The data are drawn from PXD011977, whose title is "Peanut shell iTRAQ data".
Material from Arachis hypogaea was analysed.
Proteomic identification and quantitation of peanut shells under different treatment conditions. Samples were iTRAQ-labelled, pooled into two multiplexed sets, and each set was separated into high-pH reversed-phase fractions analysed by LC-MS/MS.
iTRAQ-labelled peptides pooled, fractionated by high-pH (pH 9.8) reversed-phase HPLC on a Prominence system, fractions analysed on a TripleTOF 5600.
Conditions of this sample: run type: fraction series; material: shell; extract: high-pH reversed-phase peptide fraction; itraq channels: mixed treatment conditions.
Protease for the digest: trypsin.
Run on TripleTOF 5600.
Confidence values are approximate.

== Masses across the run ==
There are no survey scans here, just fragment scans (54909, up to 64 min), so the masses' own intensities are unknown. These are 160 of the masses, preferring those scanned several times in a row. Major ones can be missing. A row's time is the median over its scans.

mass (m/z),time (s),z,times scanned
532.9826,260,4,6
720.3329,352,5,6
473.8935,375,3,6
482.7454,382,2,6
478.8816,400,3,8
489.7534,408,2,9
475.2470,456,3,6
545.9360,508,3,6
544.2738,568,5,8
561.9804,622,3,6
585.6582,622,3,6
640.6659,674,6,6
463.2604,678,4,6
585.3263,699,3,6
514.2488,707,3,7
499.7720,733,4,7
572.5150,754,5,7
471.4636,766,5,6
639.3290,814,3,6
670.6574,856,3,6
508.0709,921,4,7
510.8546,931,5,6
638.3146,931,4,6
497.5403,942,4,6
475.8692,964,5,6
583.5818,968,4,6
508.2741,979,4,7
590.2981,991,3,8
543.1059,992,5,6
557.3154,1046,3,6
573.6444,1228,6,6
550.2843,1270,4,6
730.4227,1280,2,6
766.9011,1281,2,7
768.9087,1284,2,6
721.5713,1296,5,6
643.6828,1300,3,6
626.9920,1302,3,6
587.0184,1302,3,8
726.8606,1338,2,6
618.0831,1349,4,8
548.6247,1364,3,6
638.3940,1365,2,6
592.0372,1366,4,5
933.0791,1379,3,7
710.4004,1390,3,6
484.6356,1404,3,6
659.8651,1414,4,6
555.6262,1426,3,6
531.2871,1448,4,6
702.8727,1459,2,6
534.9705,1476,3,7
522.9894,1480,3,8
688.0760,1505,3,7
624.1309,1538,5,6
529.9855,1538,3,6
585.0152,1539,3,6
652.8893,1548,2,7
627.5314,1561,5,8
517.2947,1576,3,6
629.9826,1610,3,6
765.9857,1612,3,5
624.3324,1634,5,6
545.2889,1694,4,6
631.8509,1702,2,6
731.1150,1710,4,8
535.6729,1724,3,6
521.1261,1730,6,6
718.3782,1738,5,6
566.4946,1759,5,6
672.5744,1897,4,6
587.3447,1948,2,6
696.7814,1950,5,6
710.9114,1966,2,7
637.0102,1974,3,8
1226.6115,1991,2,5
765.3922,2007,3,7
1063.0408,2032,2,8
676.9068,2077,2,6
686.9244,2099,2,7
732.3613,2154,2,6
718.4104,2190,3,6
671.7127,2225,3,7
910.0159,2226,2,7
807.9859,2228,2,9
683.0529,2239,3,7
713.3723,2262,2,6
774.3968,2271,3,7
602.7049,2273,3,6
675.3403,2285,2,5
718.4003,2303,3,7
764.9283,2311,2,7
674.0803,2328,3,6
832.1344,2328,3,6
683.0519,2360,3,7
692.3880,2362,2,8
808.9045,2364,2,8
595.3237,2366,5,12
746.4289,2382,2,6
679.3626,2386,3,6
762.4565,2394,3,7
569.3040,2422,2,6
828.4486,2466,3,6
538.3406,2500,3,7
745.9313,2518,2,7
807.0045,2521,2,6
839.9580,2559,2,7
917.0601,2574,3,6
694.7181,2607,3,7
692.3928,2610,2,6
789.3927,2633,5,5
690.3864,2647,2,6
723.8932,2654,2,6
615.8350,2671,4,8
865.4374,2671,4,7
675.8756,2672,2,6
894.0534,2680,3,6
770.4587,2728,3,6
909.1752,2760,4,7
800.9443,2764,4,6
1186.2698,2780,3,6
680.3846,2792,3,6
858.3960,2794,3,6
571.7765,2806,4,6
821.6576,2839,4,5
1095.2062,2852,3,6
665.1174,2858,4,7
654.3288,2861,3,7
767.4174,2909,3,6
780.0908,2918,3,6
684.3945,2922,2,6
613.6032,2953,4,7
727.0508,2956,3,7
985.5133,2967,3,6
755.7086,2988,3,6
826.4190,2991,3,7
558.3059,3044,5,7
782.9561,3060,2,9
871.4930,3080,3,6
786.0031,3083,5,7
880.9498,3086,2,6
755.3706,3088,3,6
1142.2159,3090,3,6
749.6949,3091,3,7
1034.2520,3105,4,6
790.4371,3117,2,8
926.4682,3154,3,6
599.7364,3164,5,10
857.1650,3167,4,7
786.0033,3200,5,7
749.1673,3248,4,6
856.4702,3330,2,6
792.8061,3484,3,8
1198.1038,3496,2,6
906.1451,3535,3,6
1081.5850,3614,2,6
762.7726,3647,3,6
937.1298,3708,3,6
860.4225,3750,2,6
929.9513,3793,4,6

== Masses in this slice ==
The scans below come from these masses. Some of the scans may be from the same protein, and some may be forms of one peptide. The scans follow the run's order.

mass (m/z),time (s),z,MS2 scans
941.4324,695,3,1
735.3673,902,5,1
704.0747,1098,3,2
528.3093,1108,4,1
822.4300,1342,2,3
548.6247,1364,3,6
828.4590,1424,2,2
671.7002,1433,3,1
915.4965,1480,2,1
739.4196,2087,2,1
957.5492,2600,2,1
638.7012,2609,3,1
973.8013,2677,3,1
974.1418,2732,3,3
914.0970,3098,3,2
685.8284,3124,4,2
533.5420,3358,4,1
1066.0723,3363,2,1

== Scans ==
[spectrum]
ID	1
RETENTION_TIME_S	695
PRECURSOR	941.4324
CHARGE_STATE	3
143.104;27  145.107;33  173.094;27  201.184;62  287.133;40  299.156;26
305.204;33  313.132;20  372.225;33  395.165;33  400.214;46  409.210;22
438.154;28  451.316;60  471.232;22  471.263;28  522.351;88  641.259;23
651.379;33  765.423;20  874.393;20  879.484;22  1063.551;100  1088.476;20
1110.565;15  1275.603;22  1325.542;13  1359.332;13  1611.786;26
Assignment: TANIALSQNMGGEDQNDPSNNEAK(itraq8)
Assignment confidence: 90%
Protein: Splicing factor 3A subunit 1 (Ahy_A09g042150, A0A445BEY0)
Marked peaks:
mz,ion
451.316,y1
522.351,y2
765.423,y4
879.484,y5
1063.551,y7
173.094,b2
287.133,b3
400.214,b4
471.263,b5
1275.603,y9-NH3

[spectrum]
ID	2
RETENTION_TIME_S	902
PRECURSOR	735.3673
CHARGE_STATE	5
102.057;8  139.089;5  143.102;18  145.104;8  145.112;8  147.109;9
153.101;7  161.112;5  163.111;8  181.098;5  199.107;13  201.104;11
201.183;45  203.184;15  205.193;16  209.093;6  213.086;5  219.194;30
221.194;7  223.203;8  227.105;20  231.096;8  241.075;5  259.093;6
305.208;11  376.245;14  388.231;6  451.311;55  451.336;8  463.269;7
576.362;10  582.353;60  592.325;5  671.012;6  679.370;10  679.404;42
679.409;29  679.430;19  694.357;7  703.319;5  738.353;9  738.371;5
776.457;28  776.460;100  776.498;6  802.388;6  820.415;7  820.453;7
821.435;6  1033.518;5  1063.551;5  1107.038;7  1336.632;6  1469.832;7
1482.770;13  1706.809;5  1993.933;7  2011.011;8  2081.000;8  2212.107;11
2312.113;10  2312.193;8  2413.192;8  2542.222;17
Assignment: (itraq8)-ASLEDK(itraq8)DDERNEAMVTEEPEPPMK(itraq8)
Assignment confidence: 99%
Protein: Splicing factor 3A subunit 1 (Ahy_A09g042150, A0A445BEY0)
Marked peaks:
mz,ion
451.311,y1
582.353,y2
679.409,y3
776.460,y4
376.245,b1
576.362,b3
820.415,b5
1482.770,b8
2011.011,b12
671.012,b12+++
1107.038,b14++
738.371,b14+++
2312.193,b15
2413.192,b16
2542.222,b17
305.208,cleaved tag

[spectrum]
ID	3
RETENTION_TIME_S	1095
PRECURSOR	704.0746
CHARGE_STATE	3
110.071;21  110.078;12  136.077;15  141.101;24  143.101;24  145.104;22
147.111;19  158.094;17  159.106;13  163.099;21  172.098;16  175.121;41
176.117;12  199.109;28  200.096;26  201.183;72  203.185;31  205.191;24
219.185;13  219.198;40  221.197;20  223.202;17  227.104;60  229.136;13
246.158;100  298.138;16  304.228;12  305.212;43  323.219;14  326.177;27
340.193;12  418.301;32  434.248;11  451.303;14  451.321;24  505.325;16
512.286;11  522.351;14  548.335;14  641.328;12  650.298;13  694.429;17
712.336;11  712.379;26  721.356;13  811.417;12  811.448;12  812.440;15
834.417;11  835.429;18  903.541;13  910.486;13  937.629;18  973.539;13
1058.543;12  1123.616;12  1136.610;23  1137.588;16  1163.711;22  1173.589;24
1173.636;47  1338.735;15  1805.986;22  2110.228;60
Assignment: (itraq8)-LSK(itraq8)PEILASTTDAR
Assignment confidence: 99%
Protein: N-acyl-aliphatic-L-amino acid amidohydrolase (Ahy_A10g049332, A0A445B6X6)
Marked peaks:
mz,ion
175.121,y1
246.158,y2
650.298,y6
721.356,y7
834.417,y8
1173.589,y11
418.301,b1
505.325,b2
937.629,b3
1163.711,b5
158.094,y1-NH3
1058.543,y10-H2O
2110.228,precursor
305.212,cleaved tag

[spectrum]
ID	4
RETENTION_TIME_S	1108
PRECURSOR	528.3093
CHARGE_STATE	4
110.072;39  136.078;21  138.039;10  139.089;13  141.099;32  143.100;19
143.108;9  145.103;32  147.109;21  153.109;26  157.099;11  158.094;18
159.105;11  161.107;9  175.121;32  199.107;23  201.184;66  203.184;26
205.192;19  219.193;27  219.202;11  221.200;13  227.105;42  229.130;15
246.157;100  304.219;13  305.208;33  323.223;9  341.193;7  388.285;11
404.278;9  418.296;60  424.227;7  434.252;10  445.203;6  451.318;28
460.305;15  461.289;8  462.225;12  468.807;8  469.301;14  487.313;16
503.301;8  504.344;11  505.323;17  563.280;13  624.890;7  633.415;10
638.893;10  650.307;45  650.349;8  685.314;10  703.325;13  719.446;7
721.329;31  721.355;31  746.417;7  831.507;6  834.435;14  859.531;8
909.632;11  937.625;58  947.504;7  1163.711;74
The same neutral mass as scan 3, at another charge and at about the same time. The peaks in common include that scan's b2, b3, b5, y1, y2, y6, y7 and y8.
Assignment: (itraq8)-LSK(itraq8)PEILASTTDAR
Assignment confidence: 99%
Protein: N-acyl-aliphatic-L-amino acid amidohydrolase (Ahy_A10g049332, A0A445B6X6)
Marked peaks:
mz,ion
175.121,y1
246.157,y2
462.225,y4
563.280,y5
650.307,y6
721.355,y7
834.435,y8
947.504,y9
418.296,b1
505.323,b2
937.625,b3
1163.711,b5
158.094,y1-NH3
229.130,y2-NH3
445.203,y4-NH3
703.325,y7-H2O
487.313,b2-H2O
460.305,b3-H2O++
909.632,a3

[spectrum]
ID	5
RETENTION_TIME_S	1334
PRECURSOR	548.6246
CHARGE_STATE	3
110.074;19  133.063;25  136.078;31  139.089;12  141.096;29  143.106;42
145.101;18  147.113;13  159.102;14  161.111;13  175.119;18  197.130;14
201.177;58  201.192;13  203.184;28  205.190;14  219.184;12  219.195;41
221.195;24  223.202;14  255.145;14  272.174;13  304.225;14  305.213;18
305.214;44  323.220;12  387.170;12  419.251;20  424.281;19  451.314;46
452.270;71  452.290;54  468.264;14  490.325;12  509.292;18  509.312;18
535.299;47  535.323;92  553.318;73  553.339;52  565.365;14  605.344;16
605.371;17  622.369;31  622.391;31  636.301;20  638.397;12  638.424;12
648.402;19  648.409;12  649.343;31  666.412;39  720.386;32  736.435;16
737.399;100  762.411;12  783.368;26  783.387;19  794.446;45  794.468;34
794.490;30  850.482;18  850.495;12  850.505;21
Assignment: (itraq8)-AGDTLVFSYNPR
Assignment confidence: 65%
Protein: Basic blue protein (Ahy_B03g062341, A0A444ZTX7), if the peptide is right
Marked peaks:
mz,ion
175.119,y1
272.174,y2
636.301,y5
783.387,y6
649.343,b4
255.145,y2-NH3
136.078,immonium Y
305.213,cleaved tag

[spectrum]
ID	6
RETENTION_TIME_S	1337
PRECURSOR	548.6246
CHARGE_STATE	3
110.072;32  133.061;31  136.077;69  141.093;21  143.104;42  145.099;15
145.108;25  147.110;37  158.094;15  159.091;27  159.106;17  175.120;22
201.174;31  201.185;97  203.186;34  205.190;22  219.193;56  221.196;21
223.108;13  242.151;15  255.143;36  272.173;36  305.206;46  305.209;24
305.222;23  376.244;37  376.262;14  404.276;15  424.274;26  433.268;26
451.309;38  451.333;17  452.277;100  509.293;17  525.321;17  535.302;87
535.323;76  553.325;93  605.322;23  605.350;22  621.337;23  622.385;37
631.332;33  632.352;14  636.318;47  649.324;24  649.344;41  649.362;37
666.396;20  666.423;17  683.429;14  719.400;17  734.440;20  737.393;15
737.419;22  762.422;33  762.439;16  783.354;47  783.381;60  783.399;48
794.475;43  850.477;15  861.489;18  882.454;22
Assignment: (itraq8)-AGDTLVFSYNPR
Assignment confidence: 99%
Protein: Basic blue protein (Ahy_B03g062341, A0A444ZTX7)
Marked peaks:
mz,ion
175.120,y1
272.173,y2
636.318,y5
783.381,y6
882.454,y7
376.244,b1
433.268,b2
649.344,b4
762.422,b5
861.489,b6
158.094,y1-NH3
255.143,y2-NH3
631.332,b4-H2O
734.440,a5
136.077,immonium Y

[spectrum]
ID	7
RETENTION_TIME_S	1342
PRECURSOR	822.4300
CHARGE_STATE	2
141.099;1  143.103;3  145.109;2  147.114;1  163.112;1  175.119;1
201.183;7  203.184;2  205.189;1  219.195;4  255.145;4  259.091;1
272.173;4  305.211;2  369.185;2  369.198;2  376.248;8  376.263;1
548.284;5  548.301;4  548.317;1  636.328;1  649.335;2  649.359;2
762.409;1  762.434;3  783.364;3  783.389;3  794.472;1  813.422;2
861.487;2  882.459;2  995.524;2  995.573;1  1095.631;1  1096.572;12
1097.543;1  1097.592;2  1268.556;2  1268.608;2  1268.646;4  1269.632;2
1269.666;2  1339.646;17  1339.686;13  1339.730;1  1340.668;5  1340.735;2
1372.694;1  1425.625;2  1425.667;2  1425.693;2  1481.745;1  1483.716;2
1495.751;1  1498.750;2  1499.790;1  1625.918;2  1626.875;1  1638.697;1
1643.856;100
The same neutral mass as scan 6, at another charge and at about the same time. Shared peaks include that scan's b1, b4, b5, b6, y1, y2, y6 and y7.
Assignment: (itraq8)-AGDTLVFSYNPR
Assignment confidence: 99%
Protein: Basic blue protein (Ahy_B03g062341, A0A444ZTX7)
Marked peaks:
mz,ion
175.119,y1
272.173,y2
783.389,y6
882.459,y7
995.524,y8
1096.572,y9
1268.646,y11
376.248,b1
548.301,b3
649.335,b4
762.434,b5
861.487,b6
1372.694,b10
255.145,y2-NH3
369.185,y3-NH3
813.422,precursor-H2O++
305.211,cleaved tag

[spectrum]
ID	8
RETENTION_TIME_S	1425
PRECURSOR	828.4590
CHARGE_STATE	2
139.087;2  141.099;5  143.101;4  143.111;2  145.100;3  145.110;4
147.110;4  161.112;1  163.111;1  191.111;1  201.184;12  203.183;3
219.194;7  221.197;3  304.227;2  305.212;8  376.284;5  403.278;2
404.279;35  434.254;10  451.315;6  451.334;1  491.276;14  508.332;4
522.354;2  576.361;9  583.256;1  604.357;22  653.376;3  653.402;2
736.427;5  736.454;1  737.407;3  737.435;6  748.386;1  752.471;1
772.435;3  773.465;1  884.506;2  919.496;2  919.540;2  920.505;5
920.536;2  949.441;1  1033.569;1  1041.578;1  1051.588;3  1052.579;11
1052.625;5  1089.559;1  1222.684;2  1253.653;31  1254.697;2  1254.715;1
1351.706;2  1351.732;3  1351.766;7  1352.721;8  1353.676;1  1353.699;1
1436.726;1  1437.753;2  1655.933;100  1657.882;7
Assignment: (itraq8)-VHHQLNDGK(itraq8)
Assignment confidence: 40%
Protein: Protein pelota homolog (Ahy_B03g066918, A0A445A5B0), if the peptide is right
Marked peaks:
mz,ion
451.315,y1
508.332,y2
737.407,y4
404.279,b1
919.540,b5
1033.569,b6
376.284,a1
1655.933,precursor
305.212,cleaved tag

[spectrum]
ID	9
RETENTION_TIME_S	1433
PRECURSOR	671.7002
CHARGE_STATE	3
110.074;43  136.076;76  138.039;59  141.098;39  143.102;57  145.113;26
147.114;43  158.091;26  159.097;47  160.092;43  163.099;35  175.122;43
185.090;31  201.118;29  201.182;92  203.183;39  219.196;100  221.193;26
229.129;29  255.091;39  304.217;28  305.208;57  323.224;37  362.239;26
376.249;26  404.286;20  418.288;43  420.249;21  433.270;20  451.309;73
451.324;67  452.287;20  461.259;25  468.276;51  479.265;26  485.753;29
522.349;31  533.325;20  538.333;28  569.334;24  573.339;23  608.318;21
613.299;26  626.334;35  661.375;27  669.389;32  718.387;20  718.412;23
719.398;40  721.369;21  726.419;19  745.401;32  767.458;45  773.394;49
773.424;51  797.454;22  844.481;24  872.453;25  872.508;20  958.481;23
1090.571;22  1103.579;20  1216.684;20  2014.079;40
Assignment: (itraq8)-IGGEGLSANLAGMSK(itraq8)
Assignment confidence: 90%
Protein: Cleavage stimulation factor subunit 2 hinge domain-containing protein (Ahy_A07g031430, A0A445C3Y3)
Marked peaks:
mz,ion
451.324,y1
669.389,y3
726.419,y4
797.454,y5
418.288,b1
661.375,b4
718.412,b5
1103.579,b9
1216.684,b10

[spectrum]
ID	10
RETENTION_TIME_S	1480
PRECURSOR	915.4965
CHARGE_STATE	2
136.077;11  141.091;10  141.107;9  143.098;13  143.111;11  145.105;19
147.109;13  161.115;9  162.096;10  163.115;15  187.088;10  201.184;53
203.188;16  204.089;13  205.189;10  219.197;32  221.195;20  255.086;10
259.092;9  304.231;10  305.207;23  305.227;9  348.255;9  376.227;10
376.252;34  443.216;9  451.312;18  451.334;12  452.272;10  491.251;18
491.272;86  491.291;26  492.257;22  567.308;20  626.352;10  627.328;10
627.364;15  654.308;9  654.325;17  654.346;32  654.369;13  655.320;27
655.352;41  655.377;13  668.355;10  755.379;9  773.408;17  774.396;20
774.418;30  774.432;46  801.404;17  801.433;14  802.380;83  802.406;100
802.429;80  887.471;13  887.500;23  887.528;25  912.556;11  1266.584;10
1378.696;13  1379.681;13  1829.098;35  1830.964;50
Assignment: (itraq8)-FDTSYYANLK(itraq8)
Assignment confidence: 90%
Protein: Peroxidase (Ahy_B10g101273, A0A444WZA2)
Marked peaks:
mz,ion
451.312,y1
912.556,y5
1378.696,y9
567.308,b2
668.355,b3
755.379,b4
1266.584,b8
1379.681,b9
136.077,immonium Y

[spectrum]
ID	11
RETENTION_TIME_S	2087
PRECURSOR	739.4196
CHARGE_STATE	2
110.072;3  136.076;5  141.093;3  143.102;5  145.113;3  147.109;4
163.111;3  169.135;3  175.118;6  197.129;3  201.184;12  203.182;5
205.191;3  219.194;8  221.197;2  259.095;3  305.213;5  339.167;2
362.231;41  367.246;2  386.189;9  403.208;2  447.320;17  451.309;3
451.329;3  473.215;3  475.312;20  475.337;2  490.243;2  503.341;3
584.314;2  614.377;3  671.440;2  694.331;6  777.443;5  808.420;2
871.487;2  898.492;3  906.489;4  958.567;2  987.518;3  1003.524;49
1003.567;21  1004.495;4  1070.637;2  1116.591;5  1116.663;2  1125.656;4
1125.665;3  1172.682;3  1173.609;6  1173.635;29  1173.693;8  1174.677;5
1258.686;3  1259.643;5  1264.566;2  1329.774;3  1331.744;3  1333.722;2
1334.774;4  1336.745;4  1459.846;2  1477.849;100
Assignment: (itraq8)-GIPVLGFSPMR
Assignment confidence: 99%
Protein: N-acyl-aliphatic-L-amino acid amidohydrolase (Ahy_A10g049332, A0A445B6X6)
Marked peaks:
mz,ion
175.118,y1
403.208,y3
490.243,y4
694.331,y6
906.489,y8
1003.524,y9
362.231,b1
475.312,b2
671.440,b4
1172.682,b9
386.189,y3-NH3
473.215,y4-NH3
447.320,a2
1477.849,precursor
305.213,cleaved tag

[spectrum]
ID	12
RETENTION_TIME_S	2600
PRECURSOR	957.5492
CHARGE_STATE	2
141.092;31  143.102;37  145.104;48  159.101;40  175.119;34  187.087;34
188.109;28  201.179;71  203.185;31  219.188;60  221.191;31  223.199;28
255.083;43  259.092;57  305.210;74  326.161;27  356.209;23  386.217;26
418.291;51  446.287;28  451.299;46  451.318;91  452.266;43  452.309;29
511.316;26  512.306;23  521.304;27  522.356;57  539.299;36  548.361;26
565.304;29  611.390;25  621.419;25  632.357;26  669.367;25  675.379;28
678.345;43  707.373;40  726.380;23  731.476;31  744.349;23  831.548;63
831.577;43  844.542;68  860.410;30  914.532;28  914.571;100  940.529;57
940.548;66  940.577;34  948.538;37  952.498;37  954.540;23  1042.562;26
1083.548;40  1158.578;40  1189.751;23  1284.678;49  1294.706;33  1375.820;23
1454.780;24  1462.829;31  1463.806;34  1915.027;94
Assignment: (itraq8)-FSWGLGMPIVAK(itraq8)
Assignment confidence: 99%
Protein: 4-hydroxyphenylpyruvate dioxygenase (Ahy_B07g088532, A0A444YES3)
Marked peaks:
mz,ion
451.318,y1
522.356,y2
621.419,y3
831.548,y5
1189.751,y9
1375.820,y10
1462.829,y11
1083.548,b7
1463.806,b11
521.304,b2-H2O
707.373,b3-H2O
511.316,a2
948.538,precursor-H2O++
305.210,cleaved tag

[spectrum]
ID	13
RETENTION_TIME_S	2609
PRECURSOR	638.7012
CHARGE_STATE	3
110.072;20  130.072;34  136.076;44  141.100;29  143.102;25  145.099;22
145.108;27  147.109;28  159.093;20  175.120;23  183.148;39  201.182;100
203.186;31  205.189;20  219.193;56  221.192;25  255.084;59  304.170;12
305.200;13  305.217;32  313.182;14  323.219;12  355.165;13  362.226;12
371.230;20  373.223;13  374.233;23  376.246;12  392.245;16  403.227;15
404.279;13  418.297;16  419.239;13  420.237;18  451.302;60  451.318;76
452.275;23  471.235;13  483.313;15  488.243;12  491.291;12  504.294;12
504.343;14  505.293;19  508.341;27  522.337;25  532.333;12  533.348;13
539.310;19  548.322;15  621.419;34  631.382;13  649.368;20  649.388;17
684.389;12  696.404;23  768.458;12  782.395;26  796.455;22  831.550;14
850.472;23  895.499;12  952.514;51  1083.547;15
The same neutral mass as scan 12, at another charge and at about the same time. Recurring here: scan 12's b7, y1, y3 and y5.
Assignment: (itraq8)-FSWGLGMPIVAK(itraq8)
Assignment confidence: 99%
Protein: 4-hydroxyphenylpyruvate dioxygenase (Ahy_B07g088532, A0A444YES3)
Marked peaks:
mz,ion
451.318,y1
621.419,y3
831.550,y5
452.275,b1
539.310,b2
782.395,b4
895.499,b5
952.514,b6
1083.547,b7
504.343,y2-H2O
159.093,immonium W

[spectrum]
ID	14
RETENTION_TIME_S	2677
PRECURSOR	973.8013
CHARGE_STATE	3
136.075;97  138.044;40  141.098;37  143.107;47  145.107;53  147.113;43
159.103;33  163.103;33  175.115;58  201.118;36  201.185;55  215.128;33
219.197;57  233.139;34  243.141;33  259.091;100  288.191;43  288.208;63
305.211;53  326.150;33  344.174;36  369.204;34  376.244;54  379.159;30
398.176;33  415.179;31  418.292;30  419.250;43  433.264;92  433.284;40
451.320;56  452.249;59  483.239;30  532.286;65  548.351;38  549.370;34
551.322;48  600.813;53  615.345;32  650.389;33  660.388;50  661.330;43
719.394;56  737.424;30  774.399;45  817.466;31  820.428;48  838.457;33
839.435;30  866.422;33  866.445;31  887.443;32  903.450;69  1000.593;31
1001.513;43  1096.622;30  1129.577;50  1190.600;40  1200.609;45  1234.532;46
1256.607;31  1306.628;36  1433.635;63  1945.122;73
Assignment: (itraq8)-M(ox)VVSTYQAASGAGAAAMEELEQQTR
Assignment confidence: 99%
Protein: aspartate-semialdehyde dehydrogenase (Ahy_A03g010781, A0A445DNJ6)
Marked peaks:
mz,ion
532.286,y4
661.330,y5
774.399,y6
903.450,y7
452.249,b1
551.322,b2
650.389,b3
737.424,b4
838.457,b5
1001.513,b6
1129.577,b7
1200.609,b8
719.394,b4-H2O
136.075,immonium Y
305.211,cleaved tag

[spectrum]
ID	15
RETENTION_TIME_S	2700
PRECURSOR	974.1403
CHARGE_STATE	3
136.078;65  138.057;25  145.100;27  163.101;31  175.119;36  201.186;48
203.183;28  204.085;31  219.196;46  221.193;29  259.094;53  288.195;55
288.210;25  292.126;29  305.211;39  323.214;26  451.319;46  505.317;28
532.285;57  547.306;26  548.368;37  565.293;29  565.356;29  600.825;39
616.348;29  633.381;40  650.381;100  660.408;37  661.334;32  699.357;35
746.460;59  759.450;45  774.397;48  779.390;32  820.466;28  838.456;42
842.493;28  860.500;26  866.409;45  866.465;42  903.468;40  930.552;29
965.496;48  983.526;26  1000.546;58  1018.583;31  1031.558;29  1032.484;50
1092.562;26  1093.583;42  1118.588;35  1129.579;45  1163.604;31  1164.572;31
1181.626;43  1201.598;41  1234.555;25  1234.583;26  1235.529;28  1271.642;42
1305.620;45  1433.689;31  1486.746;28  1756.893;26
Assignment: (itraq8)-M(ox)VVSTYQAASGAGAAAMEELEQQTR isolated at M+1
Assignment confidence: 99%
Protein: aspartate-semialdehyde dehydrogenase (Ahy_A03g010781, A0A445DNJ6)
Marked peaks:
mz,ion
175.119,y1
532.285,y4
661.334,y5
774.397,y6
903.468,y7
1032.484,y8
1234.583,y10
1305.620,y11
1433.689,y13
650.381,b3
838.456,b5
1129.579,b7
1271.642,b9
1486.746,b12
1756.893,b16
820.466,b5-H2O
983.526,b6-H2O
136.078,immonium Y
305.211,cleaved tag

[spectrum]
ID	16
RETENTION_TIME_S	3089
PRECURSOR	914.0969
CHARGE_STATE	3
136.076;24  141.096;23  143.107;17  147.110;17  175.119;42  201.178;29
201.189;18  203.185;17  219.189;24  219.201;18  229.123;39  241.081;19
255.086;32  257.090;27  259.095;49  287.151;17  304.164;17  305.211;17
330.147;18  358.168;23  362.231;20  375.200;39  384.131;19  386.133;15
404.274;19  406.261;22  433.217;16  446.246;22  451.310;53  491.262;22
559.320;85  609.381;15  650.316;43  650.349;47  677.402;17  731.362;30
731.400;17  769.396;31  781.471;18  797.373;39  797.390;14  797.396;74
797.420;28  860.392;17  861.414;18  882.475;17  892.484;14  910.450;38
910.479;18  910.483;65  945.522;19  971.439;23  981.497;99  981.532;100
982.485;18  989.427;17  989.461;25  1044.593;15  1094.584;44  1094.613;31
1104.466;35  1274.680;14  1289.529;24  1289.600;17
Assignment: (itraq8)-TEDFLAIVEEGQDEEGDLAAER
Assignment confidence: 99%
Protein: tRNA ligase phosphodiesterase domain-containing protein (Ahy_B03g068479, A0A445AA80)
Marked peaks:
mz,ion
175.119,y1
304.164,y2
375.200,y3
559.320,y5
731.362,y7
989.461,y9
1104.466,y10
406.261,b1
797.396,b4
910.483,b5
981.532,b6
1094.613,b7
358.168,y3-NH3
971.439,y9-H2O
892.484,b5-H2O
305.211,cleaved tag

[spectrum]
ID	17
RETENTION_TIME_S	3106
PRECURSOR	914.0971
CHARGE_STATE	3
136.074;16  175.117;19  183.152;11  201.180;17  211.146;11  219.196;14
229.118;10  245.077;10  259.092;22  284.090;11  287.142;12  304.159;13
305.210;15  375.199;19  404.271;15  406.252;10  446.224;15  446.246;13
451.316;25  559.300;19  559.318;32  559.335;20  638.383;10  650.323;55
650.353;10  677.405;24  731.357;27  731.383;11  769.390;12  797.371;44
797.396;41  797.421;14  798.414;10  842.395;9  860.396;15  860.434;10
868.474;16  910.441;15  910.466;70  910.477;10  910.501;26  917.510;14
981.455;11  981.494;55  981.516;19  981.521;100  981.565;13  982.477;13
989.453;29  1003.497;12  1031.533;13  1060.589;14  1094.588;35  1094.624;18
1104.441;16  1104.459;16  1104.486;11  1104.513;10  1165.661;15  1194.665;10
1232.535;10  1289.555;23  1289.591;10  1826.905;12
Same precursor as scan 16 and at about the same time. Shared peaks include scan 16's b7, y1, y2, y3, y5, y7, y9 and y10.
Assignment: (itraq8)-TEDFLAIVEEGQDEEGDLAAER
Assignment confidence: 99%
Protein: tRNA ligase phosphodiesterase domain-containing protein (Ahy_B03g068479, A0A445AA80)
Marked peaks:
mz,ion
175.117,y1
304.159,y2
375.199,y3
559.318,y5
731.357,y7
860.396,y8
989.453,y9
1104.486,y10
1232.535,y11
1289.555,y12
406.252,b1
650.323,b3
797.396,b4
910.477,b5
981.521,b6
1094.588,b7
842.395,y8-H2O
305.210,cleaved tag

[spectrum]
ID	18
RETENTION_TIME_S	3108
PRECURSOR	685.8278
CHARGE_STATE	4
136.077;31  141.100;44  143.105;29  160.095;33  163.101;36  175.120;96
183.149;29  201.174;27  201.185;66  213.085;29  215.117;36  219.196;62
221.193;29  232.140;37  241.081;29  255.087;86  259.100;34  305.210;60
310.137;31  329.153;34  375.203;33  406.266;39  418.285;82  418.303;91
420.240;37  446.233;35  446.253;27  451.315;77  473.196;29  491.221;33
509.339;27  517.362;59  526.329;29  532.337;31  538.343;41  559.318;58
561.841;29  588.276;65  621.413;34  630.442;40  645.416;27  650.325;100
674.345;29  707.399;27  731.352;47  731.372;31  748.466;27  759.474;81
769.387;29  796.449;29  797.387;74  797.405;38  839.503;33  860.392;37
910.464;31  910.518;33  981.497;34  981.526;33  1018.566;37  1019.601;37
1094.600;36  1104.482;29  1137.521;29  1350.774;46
Same neutral mass as scan 17, at another charge and at about the same time. The peaks in common include that scan's b4, b6, b7, y1, y3, y5, y7 and y10.
Assignment: (itraq8)-TEDFLAIVEEGQDEEGDLAAER
Assignment confidence: 99%
Protein: tRNA ligase phosphodiesterase domain-containing protein (Ahy_B03g068479, A0A445AA80)
Marked peaks:
mz,ion
175.120,y1
375.203,y3
446.233,y4
559.318,y5
674.345,y6
731.372,y7
1104.482,y10
406.266,b1
650.325,b3
797.405,b4
981.526,b6
1094.600,b7

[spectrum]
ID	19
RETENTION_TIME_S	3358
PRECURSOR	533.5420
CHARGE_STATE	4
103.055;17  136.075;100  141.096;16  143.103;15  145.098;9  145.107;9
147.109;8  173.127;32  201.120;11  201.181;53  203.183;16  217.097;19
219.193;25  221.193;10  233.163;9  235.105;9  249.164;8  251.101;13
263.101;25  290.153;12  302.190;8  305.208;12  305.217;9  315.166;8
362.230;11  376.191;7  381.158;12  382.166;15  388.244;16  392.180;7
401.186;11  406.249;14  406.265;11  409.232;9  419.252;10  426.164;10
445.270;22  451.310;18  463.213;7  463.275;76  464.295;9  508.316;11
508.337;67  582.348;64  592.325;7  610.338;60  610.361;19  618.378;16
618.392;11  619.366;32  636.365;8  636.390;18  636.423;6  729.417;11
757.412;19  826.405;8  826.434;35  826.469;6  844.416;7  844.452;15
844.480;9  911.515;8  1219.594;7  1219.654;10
Assignment: (itraq8)-TGFFSLFDYIQGK(itraq8)
Assignment confidence: 99%
Protein: Heme-binding protein (Ahy_B03g066290, A0A445A3M9)
Marked peaks:
mz,ion
451.310,y1
508.337,y2
636.390,y3
406.265,b1
463.275,b2
610.361,b3
757.412,b4
844.452,b5
1219.654,b8
619.366,y3-NH3
445.270,b2-H2O
826.434,b5-H2O
582.348,a3
729.417,a4
173.127,SL-CO internal
201.120,SL internal
217.097,FS-H2O internal
235.105,FS internal
263.101,FD internal
392.180,DYI internal
426.164,FDY internal
463.213,SLFD internal
136.075,immonium Y

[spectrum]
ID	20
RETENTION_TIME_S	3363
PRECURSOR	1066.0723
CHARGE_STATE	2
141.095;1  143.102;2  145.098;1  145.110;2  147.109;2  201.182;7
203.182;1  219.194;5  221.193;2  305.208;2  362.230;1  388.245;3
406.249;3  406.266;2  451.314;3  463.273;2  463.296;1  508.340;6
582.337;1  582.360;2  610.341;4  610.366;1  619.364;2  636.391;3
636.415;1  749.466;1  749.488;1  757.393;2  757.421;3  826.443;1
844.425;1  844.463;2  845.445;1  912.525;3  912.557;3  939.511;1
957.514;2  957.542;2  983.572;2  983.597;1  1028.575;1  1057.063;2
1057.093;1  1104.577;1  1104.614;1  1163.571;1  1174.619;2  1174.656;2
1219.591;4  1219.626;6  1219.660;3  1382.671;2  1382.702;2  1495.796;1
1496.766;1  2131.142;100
Same neutral mass as scan 19, at another charge and at about the same time. Recurring here: scan 19's b1, b2, b4, b5, y1, y2 and y3.
Assignment: (itraq8)-TGFFSLFDYIQGK(itraq8)
Assignment confidence: 99%
Protein: Heme-binding protein (Ahy_B03g066290, A0A445A3M9)
Marked peaks:
mz,ion
451.314,y1
508.340,y2
636.391,y3
749.488,y4
912.557,y5
1174.656,y7
406.266,b1
463.273,b2
610.341,b3
757.421,b4
844.463,b5
957.542,b6
1104.614,b7
1219.626,b8
1382.702,b9
1495.796,b10
619.364,y3-NH3
826.443,b5-H2O
939.511,b6-H2O
582.360,a3
1057.093,precursor-H2O++

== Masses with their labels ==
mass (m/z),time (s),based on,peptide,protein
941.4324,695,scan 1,TANIALSQNMGGEDQNDPSNNEAK(itraq8),Splicing factor 3A subunit 1 (A0A445BEY0)
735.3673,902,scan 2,(itraq8)-ASLEDK(itraq8)DDERNEAMVTEEPEPPMK(itraq8),Splicing factor 3A subunit 1 (A0A445BEY0)
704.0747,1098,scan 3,(itraq8)-LSK(itraq8)PEILASTTDAR,N-acyl-aliphatic-L-amino acid amidohydrolase (A0A445B6X6)
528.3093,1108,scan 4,(itraq8)-LSK(itraq8)PEILASTTDAR,N-acyl-aliphatic-L-amino acid amidohydrolase (A0A445B6X6)
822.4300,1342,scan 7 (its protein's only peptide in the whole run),(itraq8)-AGDTLVFSYNPR,Basic blue protein (A0A444ZTX7) (rests on one peptide)
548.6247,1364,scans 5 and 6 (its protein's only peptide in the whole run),(itraq8)-AGDTLVFSYNPR,Basic blue protein (A0A444ZTX7) (rests on one peptide)
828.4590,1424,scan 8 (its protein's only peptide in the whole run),(itraq8)-VHHQLNDGK(itraq8) (only a guess),"Protein pelota homolog (A0A445A5B0), if the peptide is right (rests on one peptide)"
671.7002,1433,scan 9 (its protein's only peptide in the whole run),(itraq8)-IGGEGLSANLAGMSK(itraq8),Cleavage stimulation factor subunit 2 hinge domain-containing protein (A0A445C3Y3) (rests on one peptide)
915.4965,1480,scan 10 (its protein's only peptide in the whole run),(itraq8)-FDTSYYANLK(itraq8),Peroxidase (A0A444WZA2) (rests on one peptide)
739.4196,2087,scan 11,(itraq8)-GIPVLGFSPMR,N-acyl-aliphatic-L-amino acid amidohydrolase (A0A445B6X6)
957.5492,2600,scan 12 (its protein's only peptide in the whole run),(itraq8)-FSWGLGMPIVAK(itraq8),4-hydroxyphenylpyruvate dioxygenase (A0A444YES3) (rests on one peptide)
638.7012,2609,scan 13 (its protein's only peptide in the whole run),(itraq8)-FSWGLGMPIVAK(itraq8),4-hydroxyphenylpyruvate dioxygenase (A0A444YES3) (rests on one peptide)
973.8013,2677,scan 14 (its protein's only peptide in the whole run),(itraq8)-M(ox)VVSTYQAASGAGAAAMEELEQQTR,aspartate-semialdehyde dehydrogenase (A0A445DNJ6) (rests on one peptide)
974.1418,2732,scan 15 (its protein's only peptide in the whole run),(itraq8)-M(ox)VVSTYQAASGAGAAAMEELEQQTR isolated at M+1,aspartate-semialdehyde dehydrogenase (A0A445DNJ6) (rests on one peptide)
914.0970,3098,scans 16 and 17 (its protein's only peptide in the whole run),(itraq8)-TEDFLAIVEEGQDEEGDLAAER,tRNA ligase phosphodiesterase domain-containing protein (A0A445AA80) (rests on one peptide)
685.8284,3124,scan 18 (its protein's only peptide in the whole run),(itraq8)-TEDFLAIVEEGQDEEGDLAAER,tRNA ligase phosphodiesterase domain-containing protein (A0A445AA80) (rests on one peptide)
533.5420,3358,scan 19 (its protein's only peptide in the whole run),(itraq8)-TGFFSLFDYIQGK(itraq8),Heme-binding protein (A0A445A3M9) (rests on one peptide)
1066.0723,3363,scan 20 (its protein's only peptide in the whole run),(itraq8)-TGFFSLFDYIQGK(itraq8),Heme-binding protein (A0A445A3M9) (rests on one peptide)

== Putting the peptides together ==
- Scans 1 and 2: 2 peptides of Splicing factor 3A subunit 1 (Ahy_A09g042150, A0A445BEY0). These scans cover residues 782-805 and 929-952 of its 1227 residues.
- Scans 3, 4 and 11: 2 peptides of N-acyl-aliphatic-L-amino acid amidohydrolase (Ahy_A10g049332, A0A445B6X6). These scans cover residues 386-399 and 405-415 of its 456 residues.